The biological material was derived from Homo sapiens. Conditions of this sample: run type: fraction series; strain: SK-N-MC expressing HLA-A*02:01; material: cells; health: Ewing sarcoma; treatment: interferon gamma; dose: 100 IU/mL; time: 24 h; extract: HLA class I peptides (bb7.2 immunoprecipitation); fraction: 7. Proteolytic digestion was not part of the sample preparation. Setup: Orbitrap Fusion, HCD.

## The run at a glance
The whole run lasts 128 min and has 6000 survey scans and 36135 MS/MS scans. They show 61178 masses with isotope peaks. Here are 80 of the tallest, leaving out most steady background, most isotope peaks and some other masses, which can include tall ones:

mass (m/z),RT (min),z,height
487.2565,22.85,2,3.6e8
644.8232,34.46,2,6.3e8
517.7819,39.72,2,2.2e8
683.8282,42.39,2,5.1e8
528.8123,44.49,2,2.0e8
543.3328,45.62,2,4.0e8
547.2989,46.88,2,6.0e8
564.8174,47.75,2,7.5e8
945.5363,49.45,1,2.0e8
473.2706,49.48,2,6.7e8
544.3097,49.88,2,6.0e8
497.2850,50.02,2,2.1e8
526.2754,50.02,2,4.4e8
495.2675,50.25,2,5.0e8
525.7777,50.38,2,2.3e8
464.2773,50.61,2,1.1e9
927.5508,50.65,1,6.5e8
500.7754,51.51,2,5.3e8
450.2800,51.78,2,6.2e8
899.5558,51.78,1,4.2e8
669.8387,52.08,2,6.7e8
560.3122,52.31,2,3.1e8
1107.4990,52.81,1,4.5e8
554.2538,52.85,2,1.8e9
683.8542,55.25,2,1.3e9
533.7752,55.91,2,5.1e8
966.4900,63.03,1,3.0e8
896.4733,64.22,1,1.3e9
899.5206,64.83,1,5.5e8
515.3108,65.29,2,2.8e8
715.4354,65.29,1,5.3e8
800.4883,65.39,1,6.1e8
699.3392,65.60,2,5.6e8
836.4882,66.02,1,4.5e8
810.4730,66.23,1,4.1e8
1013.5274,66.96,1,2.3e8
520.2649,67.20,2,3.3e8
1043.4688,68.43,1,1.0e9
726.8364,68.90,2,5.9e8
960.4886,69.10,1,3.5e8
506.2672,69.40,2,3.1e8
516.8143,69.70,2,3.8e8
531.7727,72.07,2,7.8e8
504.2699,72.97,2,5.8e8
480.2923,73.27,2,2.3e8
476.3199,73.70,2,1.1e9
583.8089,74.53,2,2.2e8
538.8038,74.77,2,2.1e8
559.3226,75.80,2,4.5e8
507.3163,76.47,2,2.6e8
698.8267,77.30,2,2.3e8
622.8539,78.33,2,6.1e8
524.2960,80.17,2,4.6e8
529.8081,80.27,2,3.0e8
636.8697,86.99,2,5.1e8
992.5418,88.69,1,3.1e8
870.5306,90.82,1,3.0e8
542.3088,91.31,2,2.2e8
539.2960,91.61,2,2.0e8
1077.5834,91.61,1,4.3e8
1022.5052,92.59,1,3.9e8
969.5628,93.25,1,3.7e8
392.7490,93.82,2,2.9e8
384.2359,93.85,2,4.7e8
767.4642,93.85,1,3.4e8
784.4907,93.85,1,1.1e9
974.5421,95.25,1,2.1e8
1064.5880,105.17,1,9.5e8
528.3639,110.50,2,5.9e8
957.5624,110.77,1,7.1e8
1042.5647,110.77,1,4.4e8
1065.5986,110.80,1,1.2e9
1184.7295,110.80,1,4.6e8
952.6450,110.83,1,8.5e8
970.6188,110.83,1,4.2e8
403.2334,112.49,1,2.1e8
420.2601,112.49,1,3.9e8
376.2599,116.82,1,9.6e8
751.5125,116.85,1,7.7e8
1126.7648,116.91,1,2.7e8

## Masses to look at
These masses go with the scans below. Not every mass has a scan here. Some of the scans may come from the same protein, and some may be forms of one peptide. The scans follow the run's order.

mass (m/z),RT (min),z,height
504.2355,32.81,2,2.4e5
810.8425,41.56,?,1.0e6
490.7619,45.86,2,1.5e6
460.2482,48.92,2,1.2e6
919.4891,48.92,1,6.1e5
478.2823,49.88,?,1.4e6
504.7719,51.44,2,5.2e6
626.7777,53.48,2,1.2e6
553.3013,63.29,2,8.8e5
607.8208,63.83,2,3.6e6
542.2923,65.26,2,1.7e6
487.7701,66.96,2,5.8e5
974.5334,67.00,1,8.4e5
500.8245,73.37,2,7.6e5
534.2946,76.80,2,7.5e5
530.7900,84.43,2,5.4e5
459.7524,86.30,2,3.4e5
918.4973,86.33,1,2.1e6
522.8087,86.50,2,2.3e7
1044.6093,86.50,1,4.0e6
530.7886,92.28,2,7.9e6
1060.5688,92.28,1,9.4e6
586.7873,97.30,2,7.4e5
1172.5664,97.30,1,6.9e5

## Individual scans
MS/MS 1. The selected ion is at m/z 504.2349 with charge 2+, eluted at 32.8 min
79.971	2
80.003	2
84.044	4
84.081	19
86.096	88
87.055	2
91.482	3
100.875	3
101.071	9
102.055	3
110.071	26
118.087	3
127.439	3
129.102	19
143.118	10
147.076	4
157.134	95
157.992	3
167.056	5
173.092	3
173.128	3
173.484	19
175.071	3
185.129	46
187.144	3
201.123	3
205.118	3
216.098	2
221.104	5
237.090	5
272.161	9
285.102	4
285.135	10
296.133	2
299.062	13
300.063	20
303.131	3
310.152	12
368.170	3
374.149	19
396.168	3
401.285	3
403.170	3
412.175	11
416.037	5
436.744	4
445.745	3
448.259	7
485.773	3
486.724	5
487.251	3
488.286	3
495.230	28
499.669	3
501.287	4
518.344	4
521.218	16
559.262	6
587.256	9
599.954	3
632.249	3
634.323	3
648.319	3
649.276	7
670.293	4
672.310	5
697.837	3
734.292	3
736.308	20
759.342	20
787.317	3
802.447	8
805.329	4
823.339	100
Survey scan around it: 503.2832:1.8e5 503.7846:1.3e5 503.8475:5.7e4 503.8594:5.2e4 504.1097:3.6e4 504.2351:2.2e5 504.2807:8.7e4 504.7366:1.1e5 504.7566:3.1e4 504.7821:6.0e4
Assigned peaks:
84.044: Imm-Q-NH3
86.096: Imm-L/I
101.071: Imm-Q
110.071: Imm-H
147.076: SS-CO internal
157.134: a2+
173.092: y2-CH4SO+
173.128: LS-CO internal
175.071: SS internal
185.129: b2+
201.123: LS internal
216.098: SQ internal
237.090: y2+
272.161: b3+
285.102: HM(+15.99) internal
285.135: FH internal
303.131: SSQ internal
310.152: y3-CH4SO+
374.149: y3+
403.170: y7-H2O++
412.175: y7++
487.251: b5+
495.230: parent-H2O++
521.218: y4+
632.249: y5-NH3+
634.323: b6+
649.276: y5+
672.310: y6-CH4SO+
736.308: y6+
759.342: y7-CH4SO+
805.329: y7-H2O+
823.339: y7+
Candidates, best first:
1. ALSSQFHM(+15.99)A (0.99)

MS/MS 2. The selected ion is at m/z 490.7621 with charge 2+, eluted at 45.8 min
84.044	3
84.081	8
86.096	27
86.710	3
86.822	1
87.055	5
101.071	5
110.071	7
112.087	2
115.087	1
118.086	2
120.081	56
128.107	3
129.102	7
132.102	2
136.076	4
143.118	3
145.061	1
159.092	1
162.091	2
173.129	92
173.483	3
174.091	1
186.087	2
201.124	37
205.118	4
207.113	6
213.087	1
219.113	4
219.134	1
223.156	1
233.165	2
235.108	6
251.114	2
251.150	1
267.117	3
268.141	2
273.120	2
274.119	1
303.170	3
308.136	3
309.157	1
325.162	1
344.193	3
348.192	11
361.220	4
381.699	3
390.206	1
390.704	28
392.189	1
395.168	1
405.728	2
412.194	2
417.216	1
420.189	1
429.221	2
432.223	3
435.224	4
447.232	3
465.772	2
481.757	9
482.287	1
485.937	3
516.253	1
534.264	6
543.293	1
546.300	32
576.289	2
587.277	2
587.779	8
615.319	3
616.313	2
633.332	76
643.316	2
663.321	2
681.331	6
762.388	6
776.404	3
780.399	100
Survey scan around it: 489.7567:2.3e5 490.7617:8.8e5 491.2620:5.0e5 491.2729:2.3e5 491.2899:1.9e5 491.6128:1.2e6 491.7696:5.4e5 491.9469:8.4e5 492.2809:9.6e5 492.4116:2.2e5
Assigned peaks:
84.044: Imm-Q-NH3
86.096: Imm-L/I
101.071: Imm-Q
112.087: Imm-R-NH3
118.086: y1+
120.081: Imm-F
145.061: SG internal
173.129: a2+
186.087: GQ internal
201.124: b2+
205.118: y2+
207.113: FS-CO internal
235.108: FS internal
273.120: SGQ internal
344.193: y3-NH3+
348.192: b3+
361.220: y3+
381.699: y7-H2O++
390.704: y7++
417.216: b4-H2O+
420.189: FSGQ internal
429.221: SGQR internal
432.223: b8++
435.224: b4+
481.757: parent-H2O++
546.300: y5+
615.319: y6-H2O+
633.332: y6+
762.388: y7-H2O+
776.404: b7+
780.399: y7+
Candidates, best first:
1. SLFSGQRSV (0.99)

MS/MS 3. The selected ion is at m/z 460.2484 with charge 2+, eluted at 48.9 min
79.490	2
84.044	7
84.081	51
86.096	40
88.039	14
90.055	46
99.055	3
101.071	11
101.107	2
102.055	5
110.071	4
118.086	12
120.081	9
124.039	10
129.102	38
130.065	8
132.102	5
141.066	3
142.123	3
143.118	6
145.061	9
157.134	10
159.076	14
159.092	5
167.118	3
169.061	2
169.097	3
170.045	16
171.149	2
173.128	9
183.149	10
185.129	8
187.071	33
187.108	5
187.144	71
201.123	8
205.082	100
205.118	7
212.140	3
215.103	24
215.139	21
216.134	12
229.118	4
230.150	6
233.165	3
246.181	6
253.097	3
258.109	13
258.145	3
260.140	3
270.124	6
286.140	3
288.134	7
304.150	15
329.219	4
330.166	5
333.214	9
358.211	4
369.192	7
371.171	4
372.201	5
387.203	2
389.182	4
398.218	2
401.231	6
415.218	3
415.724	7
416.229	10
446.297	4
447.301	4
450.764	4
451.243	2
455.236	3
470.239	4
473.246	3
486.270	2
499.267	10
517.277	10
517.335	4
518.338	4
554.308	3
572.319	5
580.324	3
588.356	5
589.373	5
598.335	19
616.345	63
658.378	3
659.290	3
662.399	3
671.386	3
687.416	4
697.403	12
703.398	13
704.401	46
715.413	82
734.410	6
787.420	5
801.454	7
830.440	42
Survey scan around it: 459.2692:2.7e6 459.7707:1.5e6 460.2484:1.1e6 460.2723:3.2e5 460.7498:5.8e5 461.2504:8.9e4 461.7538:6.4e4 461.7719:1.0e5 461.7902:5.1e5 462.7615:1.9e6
Assigned peaks:
84.081: Imm-K-NH3
88.039: Imm-D
90.055: y1+
101.107: a1+
159.092: Imm-W
173.128: TV-CO internal
187.071: y2-H2O+
187.108: VD-CO internal
201.123: TV internal
205.082: y2+
212.140: b2-H2O+
215.103: VD internal
230.150: b2+
260.140: TW-CO internal
270.124: TW-H2O internal
286.140: y3-H2O+
288.134: TW internal
304.150: y3+
358.211: b6++
369.192: WTV-H2O internal
371.171: TWT-H2O internal
387.203: WTV internal
389.182: TWT internal
398.218: b3-H2O+
415.218: TVVD internal
415.724: b7++
416.229: b3+
451.243: parent-H2O++
486.270: WTVV internal
499.267: b4-H2O+
517.277: b4+
598.335: b5-H2O+
616.345: b5+
687.416: a6+
697.403: b6-H2O+
715.413: b6+
830.440: b7+
Candidates, best first:
1. KTWTVVDA (0.99)
Probable co-eluting peptide: TLDAAISKV (2+), giving y1+ 118.086, b2+ 215.139, y2+ 246.181, b3+ 330.166, y3+ 333.214, y4+ 446.297, y5+ 517.335, y7+ 703.398

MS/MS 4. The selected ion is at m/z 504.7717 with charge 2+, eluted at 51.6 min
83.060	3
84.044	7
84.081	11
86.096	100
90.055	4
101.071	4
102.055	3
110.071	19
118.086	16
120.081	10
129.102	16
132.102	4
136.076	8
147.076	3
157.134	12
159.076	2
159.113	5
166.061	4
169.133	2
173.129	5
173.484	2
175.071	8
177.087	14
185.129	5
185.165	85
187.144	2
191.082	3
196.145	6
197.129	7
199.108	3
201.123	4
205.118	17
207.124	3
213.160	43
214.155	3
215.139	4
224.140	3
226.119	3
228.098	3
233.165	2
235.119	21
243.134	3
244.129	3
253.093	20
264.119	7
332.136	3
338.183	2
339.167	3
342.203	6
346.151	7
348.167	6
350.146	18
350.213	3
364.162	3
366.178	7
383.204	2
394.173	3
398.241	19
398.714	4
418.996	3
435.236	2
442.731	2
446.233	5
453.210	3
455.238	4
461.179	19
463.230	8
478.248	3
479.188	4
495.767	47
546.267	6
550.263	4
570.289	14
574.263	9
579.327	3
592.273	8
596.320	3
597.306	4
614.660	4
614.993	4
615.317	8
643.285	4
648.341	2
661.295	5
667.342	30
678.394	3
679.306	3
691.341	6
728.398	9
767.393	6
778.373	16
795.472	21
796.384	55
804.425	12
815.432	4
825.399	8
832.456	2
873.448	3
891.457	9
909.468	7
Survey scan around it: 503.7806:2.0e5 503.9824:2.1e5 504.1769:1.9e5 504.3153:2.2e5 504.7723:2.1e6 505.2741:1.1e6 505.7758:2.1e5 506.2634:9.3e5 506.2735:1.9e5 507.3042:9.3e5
Assigned peaks:
84.044: Imm-E-H2O
86.096: Imm-L/I
102.055: Imm-E
110.071: Imm-H
118.086: y1+
173.129: IS-CO internal
185.165: a2+
201.123: IS internal
205.118: y2+
207.124: PH-CO internal
213.160: b2+
215.139: IE-CO internal
235.119: PH internal
243.134: IE internal
253.093: HD internal
342.203: b3+
346.151: EPH-H2O internal
350.146: PHD internal
364.162: EPH internal
366.178: HDI internal
446.233: b8++
453.210: HDIS internal
455.238: y8++
463.230: PHDI internal
479.188: EPHD internal
495.767: parent-H2O++
550.263: PHDIS internal
570.289: y5+
667.342: y6+
691.341: b6+
778.373: y7-H2O+
796.384: y7+
804.425: b7+
873.448: b8-H2O+
891.457: b8+
909.468: y8+
Candidates, best first:
1. VIEPHDISV (0.99)

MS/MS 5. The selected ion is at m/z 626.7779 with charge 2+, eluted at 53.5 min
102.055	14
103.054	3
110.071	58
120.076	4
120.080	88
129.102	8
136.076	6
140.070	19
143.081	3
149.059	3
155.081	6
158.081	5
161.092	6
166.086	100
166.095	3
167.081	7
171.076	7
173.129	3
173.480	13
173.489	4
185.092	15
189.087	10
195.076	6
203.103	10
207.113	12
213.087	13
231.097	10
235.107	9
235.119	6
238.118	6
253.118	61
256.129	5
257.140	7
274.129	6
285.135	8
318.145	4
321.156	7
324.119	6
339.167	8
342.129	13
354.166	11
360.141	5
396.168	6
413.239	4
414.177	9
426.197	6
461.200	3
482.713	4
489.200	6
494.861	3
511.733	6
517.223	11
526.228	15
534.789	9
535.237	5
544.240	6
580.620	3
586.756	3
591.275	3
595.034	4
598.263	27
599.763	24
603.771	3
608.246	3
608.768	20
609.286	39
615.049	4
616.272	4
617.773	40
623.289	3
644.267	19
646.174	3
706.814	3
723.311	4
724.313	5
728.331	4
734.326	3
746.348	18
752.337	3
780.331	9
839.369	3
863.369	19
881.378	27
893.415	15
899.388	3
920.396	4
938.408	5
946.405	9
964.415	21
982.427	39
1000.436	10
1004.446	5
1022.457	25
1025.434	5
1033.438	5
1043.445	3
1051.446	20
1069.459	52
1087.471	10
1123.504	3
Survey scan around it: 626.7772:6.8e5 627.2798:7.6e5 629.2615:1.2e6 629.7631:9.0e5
Assigned peaks:
102.055: a1+
110.071: Imm-H
120.080: Imm-F
155.081: PG internal
161.092: TS-CO internal
166.086: y1+
171.076: TS-H2O internal
189.087: TS internal
203.103: a2+
213.087: b2-H2O+
231.097: b2+
235.107: y2-H2O+
235.119: HP internal
238.118: PGT-H2O internal
253.118: y2+
256.129: PGT internal
257.140: FH-CO internal
285.135: FH internal
342.129: b3-H2O+
354.166: y3+
360.141: b3+
396.168: EFH-H2O internal
414.177: EFH internal
489.200: b4-H2O+
511.733: y9++
535.237: b10-H2O++
544.240: b10++
591.275: y6-H2O+
609.286: y6+
616.272: a5+
617.773: parent-H2O++
644.267: b5+
723.311: b6-H2O+
728.331: y7-H2O+
746.348: y7+
780.331: b7-H2O+
881.378: b8-H2O+
893.415: y8+
899.388: b8+
982.427: b9-H2O+
1000.436: b9+
1004.446: y9-H2O+
1022.457: y9+
1069.459: b10-H2O+
1087.471: b10+
1123.504: y10+
Candidates, best first:
1. ETEFHPGTTSF (0.99)

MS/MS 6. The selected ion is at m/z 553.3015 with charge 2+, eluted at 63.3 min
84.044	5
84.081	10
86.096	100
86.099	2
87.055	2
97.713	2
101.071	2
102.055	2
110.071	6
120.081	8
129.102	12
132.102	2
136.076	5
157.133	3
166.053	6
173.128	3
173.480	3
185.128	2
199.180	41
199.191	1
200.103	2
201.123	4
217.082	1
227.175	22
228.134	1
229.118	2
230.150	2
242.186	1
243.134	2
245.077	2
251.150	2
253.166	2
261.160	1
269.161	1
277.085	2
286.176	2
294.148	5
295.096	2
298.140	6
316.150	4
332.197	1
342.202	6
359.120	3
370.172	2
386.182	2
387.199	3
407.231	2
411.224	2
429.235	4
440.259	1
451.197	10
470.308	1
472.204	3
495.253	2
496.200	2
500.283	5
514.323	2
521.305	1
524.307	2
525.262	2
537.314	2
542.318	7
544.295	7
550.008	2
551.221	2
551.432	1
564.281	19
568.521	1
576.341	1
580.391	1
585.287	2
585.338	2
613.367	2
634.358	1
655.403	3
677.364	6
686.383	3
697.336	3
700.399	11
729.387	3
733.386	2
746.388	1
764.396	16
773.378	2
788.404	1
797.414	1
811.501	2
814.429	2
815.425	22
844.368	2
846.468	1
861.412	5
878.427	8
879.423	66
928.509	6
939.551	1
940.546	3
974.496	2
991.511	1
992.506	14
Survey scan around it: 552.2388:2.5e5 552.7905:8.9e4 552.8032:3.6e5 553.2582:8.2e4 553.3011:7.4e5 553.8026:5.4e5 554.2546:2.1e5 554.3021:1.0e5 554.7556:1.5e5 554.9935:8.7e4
Assigned peaks:
84.044: Imm-E-H2O
86.096: Imm-L/I
102.055: Imm-E
166.053: y1+
173.128: SL-CO internal
199.180: a2+
201.123: SL internal
227.175: b2+
229.118: LD internal
277.085: y2-H2O+
295.096: y2+
298.140: LDS-H2O internal
316.150: LDS internal
342.202: b3+
387.199: y3-CH4SO+
411.224: b4-H2O+
429.235: b4+
451.197: y3+
470.308: SLIR internal
500.283: y4-CH4SO+
514.323: a5+
524.307: b5-H2O+
542.318: b5+
544.295: parent-H2O++
564.281: y4+
613.367: y5-CH4SO+
655.403: b6+
677.364: y5+
700.399: y6-CH4SO+
746.388: y6-H2O+
764.396: y6+
811.501: b7+
815.425: y7-CH4SO+
861.412: y7-H2O+
879.423: y7+
928.509: y8-CH4SO+
940.546: b8+
974.496: y8-H2O+
992.506: y8+
Candidates, best first:
1. ILDSLIREM(+15.99) (0.99)

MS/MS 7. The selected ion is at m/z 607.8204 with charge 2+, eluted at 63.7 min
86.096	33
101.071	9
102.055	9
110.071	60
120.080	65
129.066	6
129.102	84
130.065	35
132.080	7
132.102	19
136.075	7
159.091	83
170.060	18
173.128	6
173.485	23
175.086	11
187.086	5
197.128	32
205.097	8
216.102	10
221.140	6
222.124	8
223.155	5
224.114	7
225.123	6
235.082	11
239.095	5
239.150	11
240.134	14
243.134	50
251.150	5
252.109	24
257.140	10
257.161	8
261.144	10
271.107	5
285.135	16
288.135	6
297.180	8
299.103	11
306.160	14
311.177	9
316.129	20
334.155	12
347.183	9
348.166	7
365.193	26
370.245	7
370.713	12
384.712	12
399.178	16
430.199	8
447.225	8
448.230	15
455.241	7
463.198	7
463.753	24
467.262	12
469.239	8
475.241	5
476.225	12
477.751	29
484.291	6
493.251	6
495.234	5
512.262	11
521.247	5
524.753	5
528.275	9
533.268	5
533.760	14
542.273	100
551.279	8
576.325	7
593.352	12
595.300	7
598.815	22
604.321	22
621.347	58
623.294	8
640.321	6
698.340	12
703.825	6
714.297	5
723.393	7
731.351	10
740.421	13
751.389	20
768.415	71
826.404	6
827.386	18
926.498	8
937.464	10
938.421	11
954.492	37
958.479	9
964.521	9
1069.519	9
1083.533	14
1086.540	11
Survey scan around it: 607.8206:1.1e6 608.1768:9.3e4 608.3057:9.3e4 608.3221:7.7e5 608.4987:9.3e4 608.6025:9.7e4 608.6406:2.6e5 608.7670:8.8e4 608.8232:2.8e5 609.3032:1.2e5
Assigned peaks:
86.096: Imm-L/I
101.071: Imm-Q
102.055: Imm-E
110.071: Imm-H
120.080: Imm-F
132.102: y1+
159.091: Imm-W
224.114: NH-CO internal
239.150: b2-H2O+
240.134: b2-NH3+
243.134: y2-H2O+
252.109: NH internal
257.140: HF-CO internal
257.161: b2+
261.144: y2+
285.135: HF internal
288.135: WE-CO internal
306.160: FW-CO internal
311.177: b5++
316.129: WE internal
334.155: FW internal
365.193: LNH internal
370.245: b3+
384.712: b6++
399.178: NHF internal
447.225: y3+
463.198: FWE internal
467.262: b4-NH3+
469.239: b7-NH3++
477.751: b7++
484.291: b4+
493.251: QLNH internal
512.262: LNHF internal
533.268: b8-H2O++
533.760: b8-NH3++
542.273: b8++
593.352: a5+
598.815: parent-H2O++
604.321: b5-NH3+
621.347: b5+
731.351: y5+
740.421: a6+
751.389: b6-NH3+
768.415: b6+
827.386: y6-H2O+
926.498: a7+
937.464: b7-NH3+
954.492: b7+
958.479: y7+
1069.519: y8-NH3+
1083.533: b8+
1086.540: y8+
Candidates, best first:
1. KQLNHFWEI (0.99)

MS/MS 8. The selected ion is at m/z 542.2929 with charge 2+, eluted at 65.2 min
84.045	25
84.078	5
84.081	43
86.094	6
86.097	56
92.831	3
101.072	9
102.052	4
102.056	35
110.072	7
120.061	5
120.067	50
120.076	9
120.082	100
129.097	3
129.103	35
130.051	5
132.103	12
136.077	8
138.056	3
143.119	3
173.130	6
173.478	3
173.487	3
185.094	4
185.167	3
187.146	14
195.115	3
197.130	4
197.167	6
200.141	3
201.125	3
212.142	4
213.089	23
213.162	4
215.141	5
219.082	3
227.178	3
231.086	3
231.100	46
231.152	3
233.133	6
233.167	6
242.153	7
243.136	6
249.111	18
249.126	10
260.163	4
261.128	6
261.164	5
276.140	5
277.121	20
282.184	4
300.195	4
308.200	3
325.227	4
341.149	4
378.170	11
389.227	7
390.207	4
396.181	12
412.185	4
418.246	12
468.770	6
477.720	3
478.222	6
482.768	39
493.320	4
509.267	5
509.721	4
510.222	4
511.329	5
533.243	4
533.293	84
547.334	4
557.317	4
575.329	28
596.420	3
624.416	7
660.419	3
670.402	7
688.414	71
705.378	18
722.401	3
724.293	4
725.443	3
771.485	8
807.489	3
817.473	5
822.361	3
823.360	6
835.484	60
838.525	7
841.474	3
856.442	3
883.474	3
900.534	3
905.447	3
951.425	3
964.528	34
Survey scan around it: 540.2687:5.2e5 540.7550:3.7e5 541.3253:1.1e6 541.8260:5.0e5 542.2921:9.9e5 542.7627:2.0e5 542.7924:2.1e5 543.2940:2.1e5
Assigned peaks:
84.045: Imm-E-H2O
84.081: Imm-K-NH3
86.097: Imm-L/I
102.056: y1-H2O+
120.067: y1+
120.082: Imm-F
173.130: IS-CO internal
185.167: VL-CO internal
201.125: IS internal
212.142: b2-CH4SO+
213.162: VL internal
231.100: y2-H2O+
233.133: M(+15.99)I-CO internal
233.167: LF-CO internal
249.111: y2+
249.126: FE-CO internal
261.128: M(+15.99)I internal
261.164: LF internal
276.140: b2+
277.121: FE internal
282.184: ISV-H2O internal
300.195: ISV internal
325.227: b3-CH4SO+
378.170: y3-H2O+
389.227: b3+
390.207: LFE internal
396.181: y3+
418.246: b7++
482.768: b8++
509.267: y4+
511.329: b5-CH4SO+
533.293: parent-H2O++
547.334: a5+
557.317: b5-H2O+
575.329: b5+
624.416: b6-CH4SO+
660.419: a6+
670.402: b6-H2O+
688.414: b6+
771.485: b7-CH4SO+
807.489: a7+
817.473: b7-H2O+
835.484: b7+
900.534: b8-CH4SO+
964.528: b8+
Candidates, best first:
1. KM(+15.99)ISVLFET (0.99)

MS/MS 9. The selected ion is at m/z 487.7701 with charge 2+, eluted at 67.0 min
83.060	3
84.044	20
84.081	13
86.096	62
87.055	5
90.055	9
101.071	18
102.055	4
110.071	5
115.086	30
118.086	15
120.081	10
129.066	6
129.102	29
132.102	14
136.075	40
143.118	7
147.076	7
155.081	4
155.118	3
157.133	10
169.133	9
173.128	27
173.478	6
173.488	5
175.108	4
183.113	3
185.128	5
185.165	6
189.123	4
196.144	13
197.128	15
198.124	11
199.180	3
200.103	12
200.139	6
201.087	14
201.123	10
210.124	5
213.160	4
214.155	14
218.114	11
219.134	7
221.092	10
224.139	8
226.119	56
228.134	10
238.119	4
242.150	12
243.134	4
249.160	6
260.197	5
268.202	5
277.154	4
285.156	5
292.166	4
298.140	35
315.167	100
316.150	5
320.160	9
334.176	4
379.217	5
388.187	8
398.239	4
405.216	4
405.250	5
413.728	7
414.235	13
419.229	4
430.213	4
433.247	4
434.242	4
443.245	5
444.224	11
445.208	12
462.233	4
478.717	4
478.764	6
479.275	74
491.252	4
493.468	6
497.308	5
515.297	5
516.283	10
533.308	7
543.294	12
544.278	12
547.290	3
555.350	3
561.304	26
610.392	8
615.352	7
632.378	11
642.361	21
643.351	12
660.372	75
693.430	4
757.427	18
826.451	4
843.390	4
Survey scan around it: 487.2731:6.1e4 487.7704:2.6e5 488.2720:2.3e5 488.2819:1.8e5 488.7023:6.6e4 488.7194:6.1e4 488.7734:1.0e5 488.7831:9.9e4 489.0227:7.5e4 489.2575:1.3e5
Assigned peaks:
84.044: Imm-Q-NH3
86.096: Imm-L/I
90.055: y1+
101.071: a1+
136.075: Imm-Y
169.133: VP-CO internal
197.128: VP internal
198.124: PQ-CO internal
200.103: y2-H2O+
201.087: y2-NH3+
214.155: a2+
218.114: y2+
221.092: YG internal
224.139: b2-H2O+
226.119: PQ internal
242.150: b2+
249.160: LY-CO internal
277.154: LY internal
298.140: y3-NH3+
315.167: y3+
320.160: YGV internal
334.176: LYG internal
388.187: b3-NH3+
405.216: b3+
414.235: y4+
419.229: YGVV internal
433.247: LYGV internal
434.242: a4+
444.224: b4-H2O+
445.208: b4-NH3+
462.233: b4+
478.764: parent-H2O++
533.308: a5+
543.294: b5-H2O+
544.278: b5-NH3+
561.304: b5+
632.378: a6+
642.361: b6-H2O+
643.351: b6-NH3+
660.372: b6+
757.427: b7+
Candidates, best first:
1. QLYGVVPQA (0.99)

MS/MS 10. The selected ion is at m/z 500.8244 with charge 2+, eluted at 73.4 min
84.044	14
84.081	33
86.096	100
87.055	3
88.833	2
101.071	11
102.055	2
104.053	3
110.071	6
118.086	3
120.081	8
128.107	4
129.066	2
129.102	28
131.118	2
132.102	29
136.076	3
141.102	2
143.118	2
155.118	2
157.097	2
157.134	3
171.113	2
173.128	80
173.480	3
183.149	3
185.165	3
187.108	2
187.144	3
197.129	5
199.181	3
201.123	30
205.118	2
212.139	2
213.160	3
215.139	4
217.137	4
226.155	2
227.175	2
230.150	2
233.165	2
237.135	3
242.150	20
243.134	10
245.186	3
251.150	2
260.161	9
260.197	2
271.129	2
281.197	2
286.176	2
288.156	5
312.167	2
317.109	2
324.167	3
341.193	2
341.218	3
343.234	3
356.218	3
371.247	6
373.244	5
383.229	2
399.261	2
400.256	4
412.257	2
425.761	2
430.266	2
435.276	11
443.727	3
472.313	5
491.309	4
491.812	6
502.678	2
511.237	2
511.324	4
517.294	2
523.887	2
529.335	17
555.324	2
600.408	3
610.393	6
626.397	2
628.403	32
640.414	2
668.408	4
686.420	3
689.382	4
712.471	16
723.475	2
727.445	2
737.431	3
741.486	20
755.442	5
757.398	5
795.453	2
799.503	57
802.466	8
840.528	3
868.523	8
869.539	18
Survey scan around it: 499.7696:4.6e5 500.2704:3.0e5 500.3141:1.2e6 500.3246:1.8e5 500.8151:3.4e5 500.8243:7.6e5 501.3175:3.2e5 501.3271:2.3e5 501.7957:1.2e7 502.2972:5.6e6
Assigned peaks:
84.044: Imm-Q-NH3
84.081: Imm-K-NH3
86.096: Imm-L/I
101.071: Imm-Q
132.102: y1+
212.139: b2-H2O+
230.150: b2+
242.150: y2-H2O+
243.134: y2-NH3+
260.161: y2+
286.176: SVV internal
341.218: VLQ internal
343.234: b3+
356.218: y3-NH3+
371.247: b7++
373.244: y3+
399.261: ISVV internal
412.257: b4-H2O+
430.266: b4+
435.276: b8++
472.313: y4+
511.324: b5-H2O+
529.335: b5+
600.408: a6+
610.393: b6-H2O+
628.403: b6+
723.475: b7-H2O+
741.486: b7+
869.539: b8+
Candidates, best first:
1. KTISVVLQL (0.99)
Probable co-eluting peptide: SISPRLTLL (2+), giving b2+ 201.123, y2+ 245.186, b3+ 288.156, y6+ 712.471, b7+ 755.442, y7+ 799.503, b8+ 868.523

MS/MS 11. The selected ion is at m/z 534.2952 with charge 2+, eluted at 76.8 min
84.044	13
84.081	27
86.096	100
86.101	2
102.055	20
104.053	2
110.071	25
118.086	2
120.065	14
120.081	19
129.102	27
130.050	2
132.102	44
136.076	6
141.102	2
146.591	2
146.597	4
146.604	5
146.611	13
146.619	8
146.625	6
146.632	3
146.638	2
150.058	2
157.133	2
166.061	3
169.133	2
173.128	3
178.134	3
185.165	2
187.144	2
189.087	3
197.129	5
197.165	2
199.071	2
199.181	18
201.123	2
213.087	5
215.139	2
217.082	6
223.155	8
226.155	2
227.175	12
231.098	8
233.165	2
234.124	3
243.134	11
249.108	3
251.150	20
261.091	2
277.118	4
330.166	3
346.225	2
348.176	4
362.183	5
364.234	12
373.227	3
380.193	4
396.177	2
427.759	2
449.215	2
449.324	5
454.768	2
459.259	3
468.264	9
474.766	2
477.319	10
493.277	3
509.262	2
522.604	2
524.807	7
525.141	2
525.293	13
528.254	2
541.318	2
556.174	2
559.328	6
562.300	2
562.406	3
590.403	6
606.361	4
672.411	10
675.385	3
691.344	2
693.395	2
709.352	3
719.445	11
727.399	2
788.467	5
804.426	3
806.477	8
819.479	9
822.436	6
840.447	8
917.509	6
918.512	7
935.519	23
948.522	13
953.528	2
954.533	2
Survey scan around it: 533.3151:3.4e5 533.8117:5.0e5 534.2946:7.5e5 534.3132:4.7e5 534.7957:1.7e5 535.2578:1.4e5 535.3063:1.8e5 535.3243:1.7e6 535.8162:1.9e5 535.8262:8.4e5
Against scan 8, this peptide measures about 16.00 Da lighter. The peaks in common include that scan's y1+, y2+, y3+ and y4+. Moved by the same mass: scan 8's b3+ to 373.227, b5+ to 559.328, b6+ to 672.411, b7+ to 819.479, b8+ to 948.522.
Assigned peaks:
84.044: Imm-E-H2O
84.081: Imm-K-NH3
86.096: Imm-L/I
102.055: y1-H2O+
104.053: Imm-M
120.065: y1+
120.081: Imm-F
231.098: y2-H2O+
249.108: y2+
373.227: b3+
396.177: y3+
474.766: b8++
509.262: y4+
525.293: parent-H2O++
541.318: b5-H2O+
559.328: b5+
672.411: b6+
819.479: b7+
948.522: b8+
Candidates, best first:
1. KMISVLFET (0.98)

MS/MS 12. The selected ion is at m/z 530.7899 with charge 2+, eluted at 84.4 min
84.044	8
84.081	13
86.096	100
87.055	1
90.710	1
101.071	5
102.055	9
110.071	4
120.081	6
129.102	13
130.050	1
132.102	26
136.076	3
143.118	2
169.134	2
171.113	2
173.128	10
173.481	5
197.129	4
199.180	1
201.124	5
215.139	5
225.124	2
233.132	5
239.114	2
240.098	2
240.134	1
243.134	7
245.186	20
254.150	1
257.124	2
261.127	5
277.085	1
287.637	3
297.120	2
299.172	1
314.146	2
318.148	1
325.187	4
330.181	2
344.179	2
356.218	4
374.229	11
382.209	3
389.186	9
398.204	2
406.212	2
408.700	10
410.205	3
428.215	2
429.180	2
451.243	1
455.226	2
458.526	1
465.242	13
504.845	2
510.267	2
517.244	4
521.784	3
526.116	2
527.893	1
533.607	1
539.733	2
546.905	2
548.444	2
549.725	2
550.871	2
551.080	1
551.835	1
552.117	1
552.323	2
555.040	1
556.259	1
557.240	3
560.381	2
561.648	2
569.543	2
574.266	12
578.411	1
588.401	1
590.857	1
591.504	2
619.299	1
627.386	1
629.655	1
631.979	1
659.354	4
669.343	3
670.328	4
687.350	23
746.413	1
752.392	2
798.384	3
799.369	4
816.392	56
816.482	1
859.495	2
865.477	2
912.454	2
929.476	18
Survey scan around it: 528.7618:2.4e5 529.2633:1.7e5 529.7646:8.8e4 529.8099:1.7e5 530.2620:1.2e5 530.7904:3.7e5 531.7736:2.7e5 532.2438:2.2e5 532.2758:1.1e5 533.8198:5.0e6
Assigned peaks:
84.044: Imm-E-H2O
86.096: Imm-L/I
101.071: Imm-Q
102.055: Imm-E
132.102: y1+
143.118: GI-CO internal
171.113: GI internal
197.129: b2-CH4SO+
215.139: IE-CO internal
225.124: IE-H2O internal
233.132: a2+
243.134: IE internal
245.186: y2+
257.124: QQ internal
261.127: b2+
299.172: QGI internal
314.146: QQG internal
325.187: b3-CH4SO+
356.218: y3-H2O+
374.229: y3+
389.186: b3+
428.215: QGIE internal
510.267: b5-CH4SO+
517.244: b4+
521.784: parent-H2O++
556.259: b5-H2O+
557.240: b5-NH3+
574.266: b5+
659.354: a6+
669.343: b6-H2O+
670.328: b6-NH3+
687.350: b6+
752.392: b7-CH4SO+
798.384: b7-H2O+
799.369: b7-NH3+
816.392: b7+
865.477: b8-CH4SO+
912.454: b8-NH3+
929.476: b8+
Candidates, best first:
1. M(+15.99)LQQGIELL (0.99)

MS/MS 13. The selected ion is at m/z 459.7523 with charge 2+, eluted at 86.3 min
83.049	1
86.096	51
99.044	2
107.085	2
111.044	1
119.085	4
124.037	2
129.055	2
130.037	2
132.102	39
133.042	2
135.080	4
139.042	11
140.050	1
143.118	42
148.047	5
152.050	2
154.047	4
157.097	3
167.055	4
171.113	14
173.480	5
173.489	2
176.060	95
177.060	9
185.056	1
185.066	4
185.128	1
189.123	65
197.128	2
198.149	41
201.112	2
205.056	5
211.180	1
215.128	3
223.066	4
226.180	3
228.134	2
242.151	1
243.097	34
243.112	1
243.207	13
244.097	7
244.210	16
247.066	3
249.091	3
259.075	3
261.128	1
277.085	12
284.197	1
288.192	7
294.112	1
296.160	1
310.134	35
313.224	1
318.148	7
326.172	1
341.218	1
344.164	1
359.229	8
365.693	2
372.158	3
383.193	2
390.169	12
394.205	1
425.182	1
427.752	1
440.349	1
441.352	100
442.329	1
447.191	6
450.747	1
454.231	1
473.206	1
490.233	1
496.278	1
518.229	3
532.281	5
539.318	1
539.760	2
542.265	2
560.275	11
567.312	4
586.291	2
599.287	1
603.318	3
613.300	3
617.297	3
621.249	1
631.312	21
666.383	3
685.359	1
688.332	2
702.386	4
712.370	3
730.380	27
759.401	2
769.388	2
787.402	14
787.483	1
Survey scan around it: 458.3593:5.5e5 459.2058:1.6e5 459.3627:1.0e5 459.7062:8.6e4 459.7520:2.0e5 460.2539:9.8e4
Assigned peaks:
86.096: Imm-L/I
132.102: y1+
143.118: a2+
171.113: b2+
189.123: y2+
228.134: AVG internal
284.197: LAV internal
288.192: y3+
318.148: b3+
341.218: y4-H2O+
359.229: y4+
372.158: IM(+15.99)E-H2O internal
383.193: b4-CH4SO+
390.169: IM(+15.99)E internal
427.752: parent-CH4SO++
447.191: b4+
450.747: parent-H2O++
496.278: b5-CH4SO+
532.281: a5+
542.265: b5-H2O+
560.275: b5+
567.312: b6-CH4SO+
603.318: a6+
613.300: b6-H2O+
631.312: b6+
666.383: b7-CH4SO+
702.386: a7+
712.370: b7-H2O+
730.380: b7+
769.388: b8-H2O+
787.402: b8+
Candidates, best first:
1. GIM(+15.99)ELAVGL (0.99)

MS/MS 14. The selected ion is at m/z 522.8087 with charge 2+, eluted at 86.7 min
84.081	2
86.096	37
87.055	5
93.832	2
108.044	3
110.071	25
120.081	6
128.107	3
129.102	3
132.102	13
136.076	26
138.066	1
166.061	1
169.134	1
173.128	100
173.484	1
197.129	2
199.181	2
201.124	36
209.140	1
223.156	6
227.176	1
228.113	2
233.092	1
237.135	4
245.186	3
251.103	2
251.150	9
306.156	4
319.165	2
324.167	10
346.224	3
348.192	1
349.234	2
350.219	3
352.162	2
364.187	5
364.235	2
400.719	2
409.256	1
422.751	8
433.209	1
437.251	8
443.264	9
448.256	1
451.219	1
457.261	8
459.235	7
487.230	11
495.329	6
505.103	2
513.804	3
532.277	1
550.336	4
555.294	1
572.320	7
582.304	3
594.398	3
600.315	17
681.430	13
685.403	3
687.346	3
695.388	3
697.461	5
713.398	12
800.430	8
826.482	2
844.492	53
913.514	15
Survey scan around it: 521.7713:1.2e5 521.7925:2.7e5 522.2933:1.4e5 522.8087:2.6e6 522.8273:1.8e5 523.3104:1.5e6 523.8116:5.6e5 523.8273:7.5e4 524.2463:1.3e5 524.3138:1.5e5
Assigned peaks:
86.096: Imm-L/I
110.071: Imm-H
132.102: y1+
136.076: Imm-Y
173.128: a2+
201.124: b2+
209.140: VH-CO internal
223.156: HL-CO internal
227.176: y2-H2O+
233.092: YS-H2O internal
237.135: VH internal
245.186: y2+
251.103: YS internal
251.150: HL internal
306.156: SVH-H2O internal
324.167: SVH internal
350.219: VHL internal
364.187: b3+
364.235: HLL internal
400.719: b7++
422.751: y7++
433.209: b4-H2O+
437.251: SVHL internal
448.256: b8-H2O++
451.219: b4+
457.261: b8++
487.230: YSVH internal
495.329: y4+
513.804: parent-H2O++
532.277: b5-H2O+
594.398: y5+
681.430: y6+
687.346: b6+
800.430: b7+
826.482: y7-H2O+
844.492: y7+
913.514: b8+
Candidates, best first:
1. SLYSVHLLL (0.99)

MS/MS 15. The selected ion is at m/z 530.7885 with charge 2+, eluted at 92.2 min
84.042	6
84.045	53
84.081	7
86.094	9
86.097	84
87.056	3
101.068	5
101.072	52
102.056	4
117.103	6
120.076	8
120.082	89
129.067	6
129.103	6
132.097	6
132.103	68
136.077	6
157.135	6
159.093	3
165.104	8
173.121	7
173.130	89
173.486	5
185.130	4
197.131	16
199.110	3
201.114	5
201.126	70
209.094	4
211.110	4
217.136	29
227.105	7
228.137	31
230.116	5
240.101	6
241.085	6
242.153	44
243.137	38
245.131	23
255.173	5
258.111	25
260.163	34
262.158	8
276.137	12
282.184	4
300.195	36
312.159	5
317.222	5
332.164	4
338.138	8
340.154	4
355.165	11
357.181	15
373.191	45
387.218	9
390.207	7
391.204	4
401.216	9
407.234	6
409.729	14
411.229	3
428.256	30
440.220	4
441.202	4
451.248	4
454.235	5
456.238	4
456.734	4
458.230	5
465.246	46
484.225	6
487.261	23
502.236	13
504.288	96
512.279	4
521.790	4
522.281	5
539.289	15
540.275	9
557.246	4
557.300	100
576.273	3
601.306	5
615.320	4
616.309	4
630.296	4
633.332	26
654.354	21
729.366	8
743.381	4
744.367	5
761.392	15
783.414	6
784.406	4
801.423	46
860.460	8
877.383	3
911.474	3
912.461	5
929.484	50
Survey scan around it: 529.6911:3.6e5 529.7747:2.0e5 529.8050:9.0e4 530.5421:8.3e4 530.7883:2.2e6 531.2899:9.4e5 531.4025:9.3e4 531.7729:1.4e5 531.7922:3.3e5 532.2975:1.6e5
Assigned peaks:
84.045: Imm-E-H2O
86.097: Imm-L/I
101.072: Imm-Q
102.056: Imm-E
120.082: Imm-F
132.103: y1+
173.130: a2+
199.110: EP-CO internal
201.126: b2+
209.094: EP-H2O internal
217.136: PF-CO internal
227.105: EP internal
228.137: VQ internal
230.116: QE-CO internal
240.101: QE-H2O internal
242.153: y2-H2O+
243.137: y2-NH3+
245.131: PF internal
258.111: QE internal
260.163: y2+
276.137: FQ internal
282.184: b3-H2O+
300.195: b3+
355.165: QEP internal
357.181: VQE internal
373.191: PFQ internal
390.207: y3-NH3+
407.234: y3+
411.229: b4-NH3+
428.256: b4+
454.235: VQEP internal
487.261: y4-NH3+
502.236: QEPF internal
504.288: y4+
521.790: parent-H2O++
522.281: parent-NH3++
539.289: b5-H2O+
540.275: b5-NH3+
557.300: b5+
615.320: y5-H2O+
616.309: y5-NH3+
633.332: y5+
654.354: b6+
743.381: y6-H2O+
744.367: y6-NH3+
761.392: y6+
783.414: b7-H2O+
801.423: b7+
860.460: y7+
911.474: b8-H2O+
912.461: b8-NH3+
929.484: b8+
Candidates, best first:
1. SLVQEPFQL (0.99)

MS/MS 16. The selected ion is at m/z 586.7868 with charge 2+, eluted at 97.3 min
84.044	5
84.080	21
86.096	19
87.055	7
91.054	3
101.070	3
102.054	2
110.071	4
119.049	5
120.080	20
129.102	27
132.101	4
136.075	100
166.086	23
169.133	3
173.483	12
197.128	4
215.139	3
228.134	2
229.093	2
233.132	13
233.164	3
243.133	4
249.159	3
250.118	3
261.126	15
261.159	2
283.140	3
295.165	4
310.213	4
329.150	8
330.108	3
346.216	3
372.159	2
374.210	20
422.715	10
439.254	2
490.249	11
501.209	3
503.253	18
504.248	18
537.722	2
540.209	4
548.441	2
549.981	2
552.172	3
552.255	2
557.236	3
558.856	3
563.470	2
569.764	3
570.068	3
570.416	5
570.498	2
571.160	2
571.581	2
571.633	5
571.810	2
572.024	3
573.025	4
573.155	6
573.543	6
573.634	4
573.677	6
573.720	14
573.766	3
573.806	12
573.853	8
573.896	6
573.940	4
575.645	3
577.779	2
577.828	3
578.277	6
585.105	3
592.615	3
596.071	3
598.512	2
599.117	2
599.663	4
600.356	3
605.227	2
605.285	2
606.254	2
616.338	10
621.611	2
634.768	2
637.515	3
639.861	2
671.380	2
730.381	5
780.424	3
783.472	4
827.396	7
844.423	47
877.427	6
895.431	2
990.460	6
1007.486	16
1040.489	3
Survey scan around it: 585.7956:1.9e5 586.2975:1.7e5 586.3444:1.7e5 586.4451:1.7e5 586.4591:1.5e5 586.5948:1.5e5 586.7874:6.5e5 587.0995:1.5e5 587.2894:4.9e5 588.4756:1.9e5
Assigned peaks:
84.044: Imm-E-H2O
86.096: Imm-L/I
87.055: Imm-N
102.054: Imm-E
120.080: Imm-F
136.075: Imm-Y
166.086: y1+
197.128: b2-CH4SO+
215.139: IE-CO internal
228.134: IN internal
229.093: NN internal
233.132: a2+
243.133: IE internal
261.126: b2+
310.213: b3-CH4SO+
329.150: y2+
346.216: a3+
374.210: b3+
439.254: b4-CH4SO+
503.253: b4+
540.209: y4-NH3+
557.236: y4+
577.779: parent-H2O++
578.277: parent-NH3++
616.338: b5+
730.381: b6+
780.424: b7-CH4SO+
827.396: b7-NH3+
844.423: b7+
990.460: b8-NH3+
1007.486: b8+
Candidates, best first:
1. M(+15.99)LIEINNYF (0.99)

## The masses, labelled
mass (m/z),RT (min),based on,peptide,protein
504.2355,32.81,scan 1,ALSSQFHM(+15.99)A,COG5
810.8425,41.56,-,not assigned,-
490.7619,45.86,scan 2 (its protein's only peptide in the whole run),SLFSGQRSV,ZFP28 (rests on one peptide)
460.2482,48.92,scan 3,KTWTVVDA,XRCC5
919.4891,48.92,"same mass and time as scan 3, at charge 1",KTWTVVDA,XRCC5
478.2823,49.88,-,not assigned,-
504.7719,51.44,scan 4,VIEPHDISV,VIRMA
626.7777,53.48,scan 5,ETEFHPGTTSF,SLC38A2
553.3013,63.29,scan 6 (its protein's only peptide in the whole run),ILDSLIREM(+15.99),DSP (rests on one peptide)
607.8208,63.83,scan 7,KQLNHFWEI,XRCC5
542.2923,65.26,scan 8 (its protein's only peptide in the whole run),KM(+15.99)ISVLFET,RWDD3 (rests on one peptide)
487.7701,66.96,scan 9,QLYGVVPQA,XRCC1
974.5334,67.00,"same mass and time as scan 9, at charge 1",QLYGVVPQA,XRCC1
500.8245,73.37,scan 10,KTISVVLQL,XRCC1
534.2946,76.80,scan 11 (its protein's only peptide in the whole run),KMISVLFET,RWDD3 (rests on one peptide)
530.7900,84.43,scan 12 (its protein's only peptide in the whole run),M(+15.99)LQQGIELL,EMC3 (rests on one peptide)
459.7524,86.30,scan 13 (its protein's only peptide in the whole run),GIM(+15.99)ELAVGL,COX8A (rests on one peptide)
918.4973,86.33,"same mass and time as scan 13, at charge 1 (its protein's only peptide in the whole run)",GIM(+15.99)ELAVGL,COX8A (rests on one peptide)
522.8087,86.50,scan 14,SLYSVHLLL,SLC38A2 (or a close relative)
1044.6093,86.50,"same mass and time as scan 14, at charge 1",SLYSVHLLL,SLC38A2 (or a close relative)
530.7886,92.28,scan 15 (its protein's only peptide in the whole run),SLVQEPFQL,TPX2 (rests on one peptide)
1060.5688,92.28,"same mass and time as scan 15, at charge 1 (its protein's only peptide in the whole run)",SLVQEPFQL,TPX2 (rests on one peptide)
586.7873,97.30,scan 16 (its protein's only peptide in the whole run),M(+15.99)LIEINNYF,SLC30A6 (rests on one peptide)
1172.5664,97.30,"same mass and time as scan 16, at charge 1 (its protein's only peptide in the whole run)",M(+15.99)LIEINNYF,SLC30A6 (rests on one peptide)

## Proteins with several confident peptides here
- Scans 3 and 7: 2 peptides of X-ray repair cross-complementing protein 5 (XRCC5, P13010). These scans cover residues 274-281 and 669-677 of its 732 residues.
- Scans 5 and 14: 2 peptides of Sodium-coupled neutral amino acid symporter 2 (SLC38A2, Q96QD8). These scans cover residues 63-73 and 115-123 of its 506 residues. 1 of the peptides could also come from a close relative.
- Scans 9 and 10: 2 peptides of DNA repair protein XRCC1 (XRCC1, P18887). These scans cover residues 41-49 and 625-633 of its 633 residues.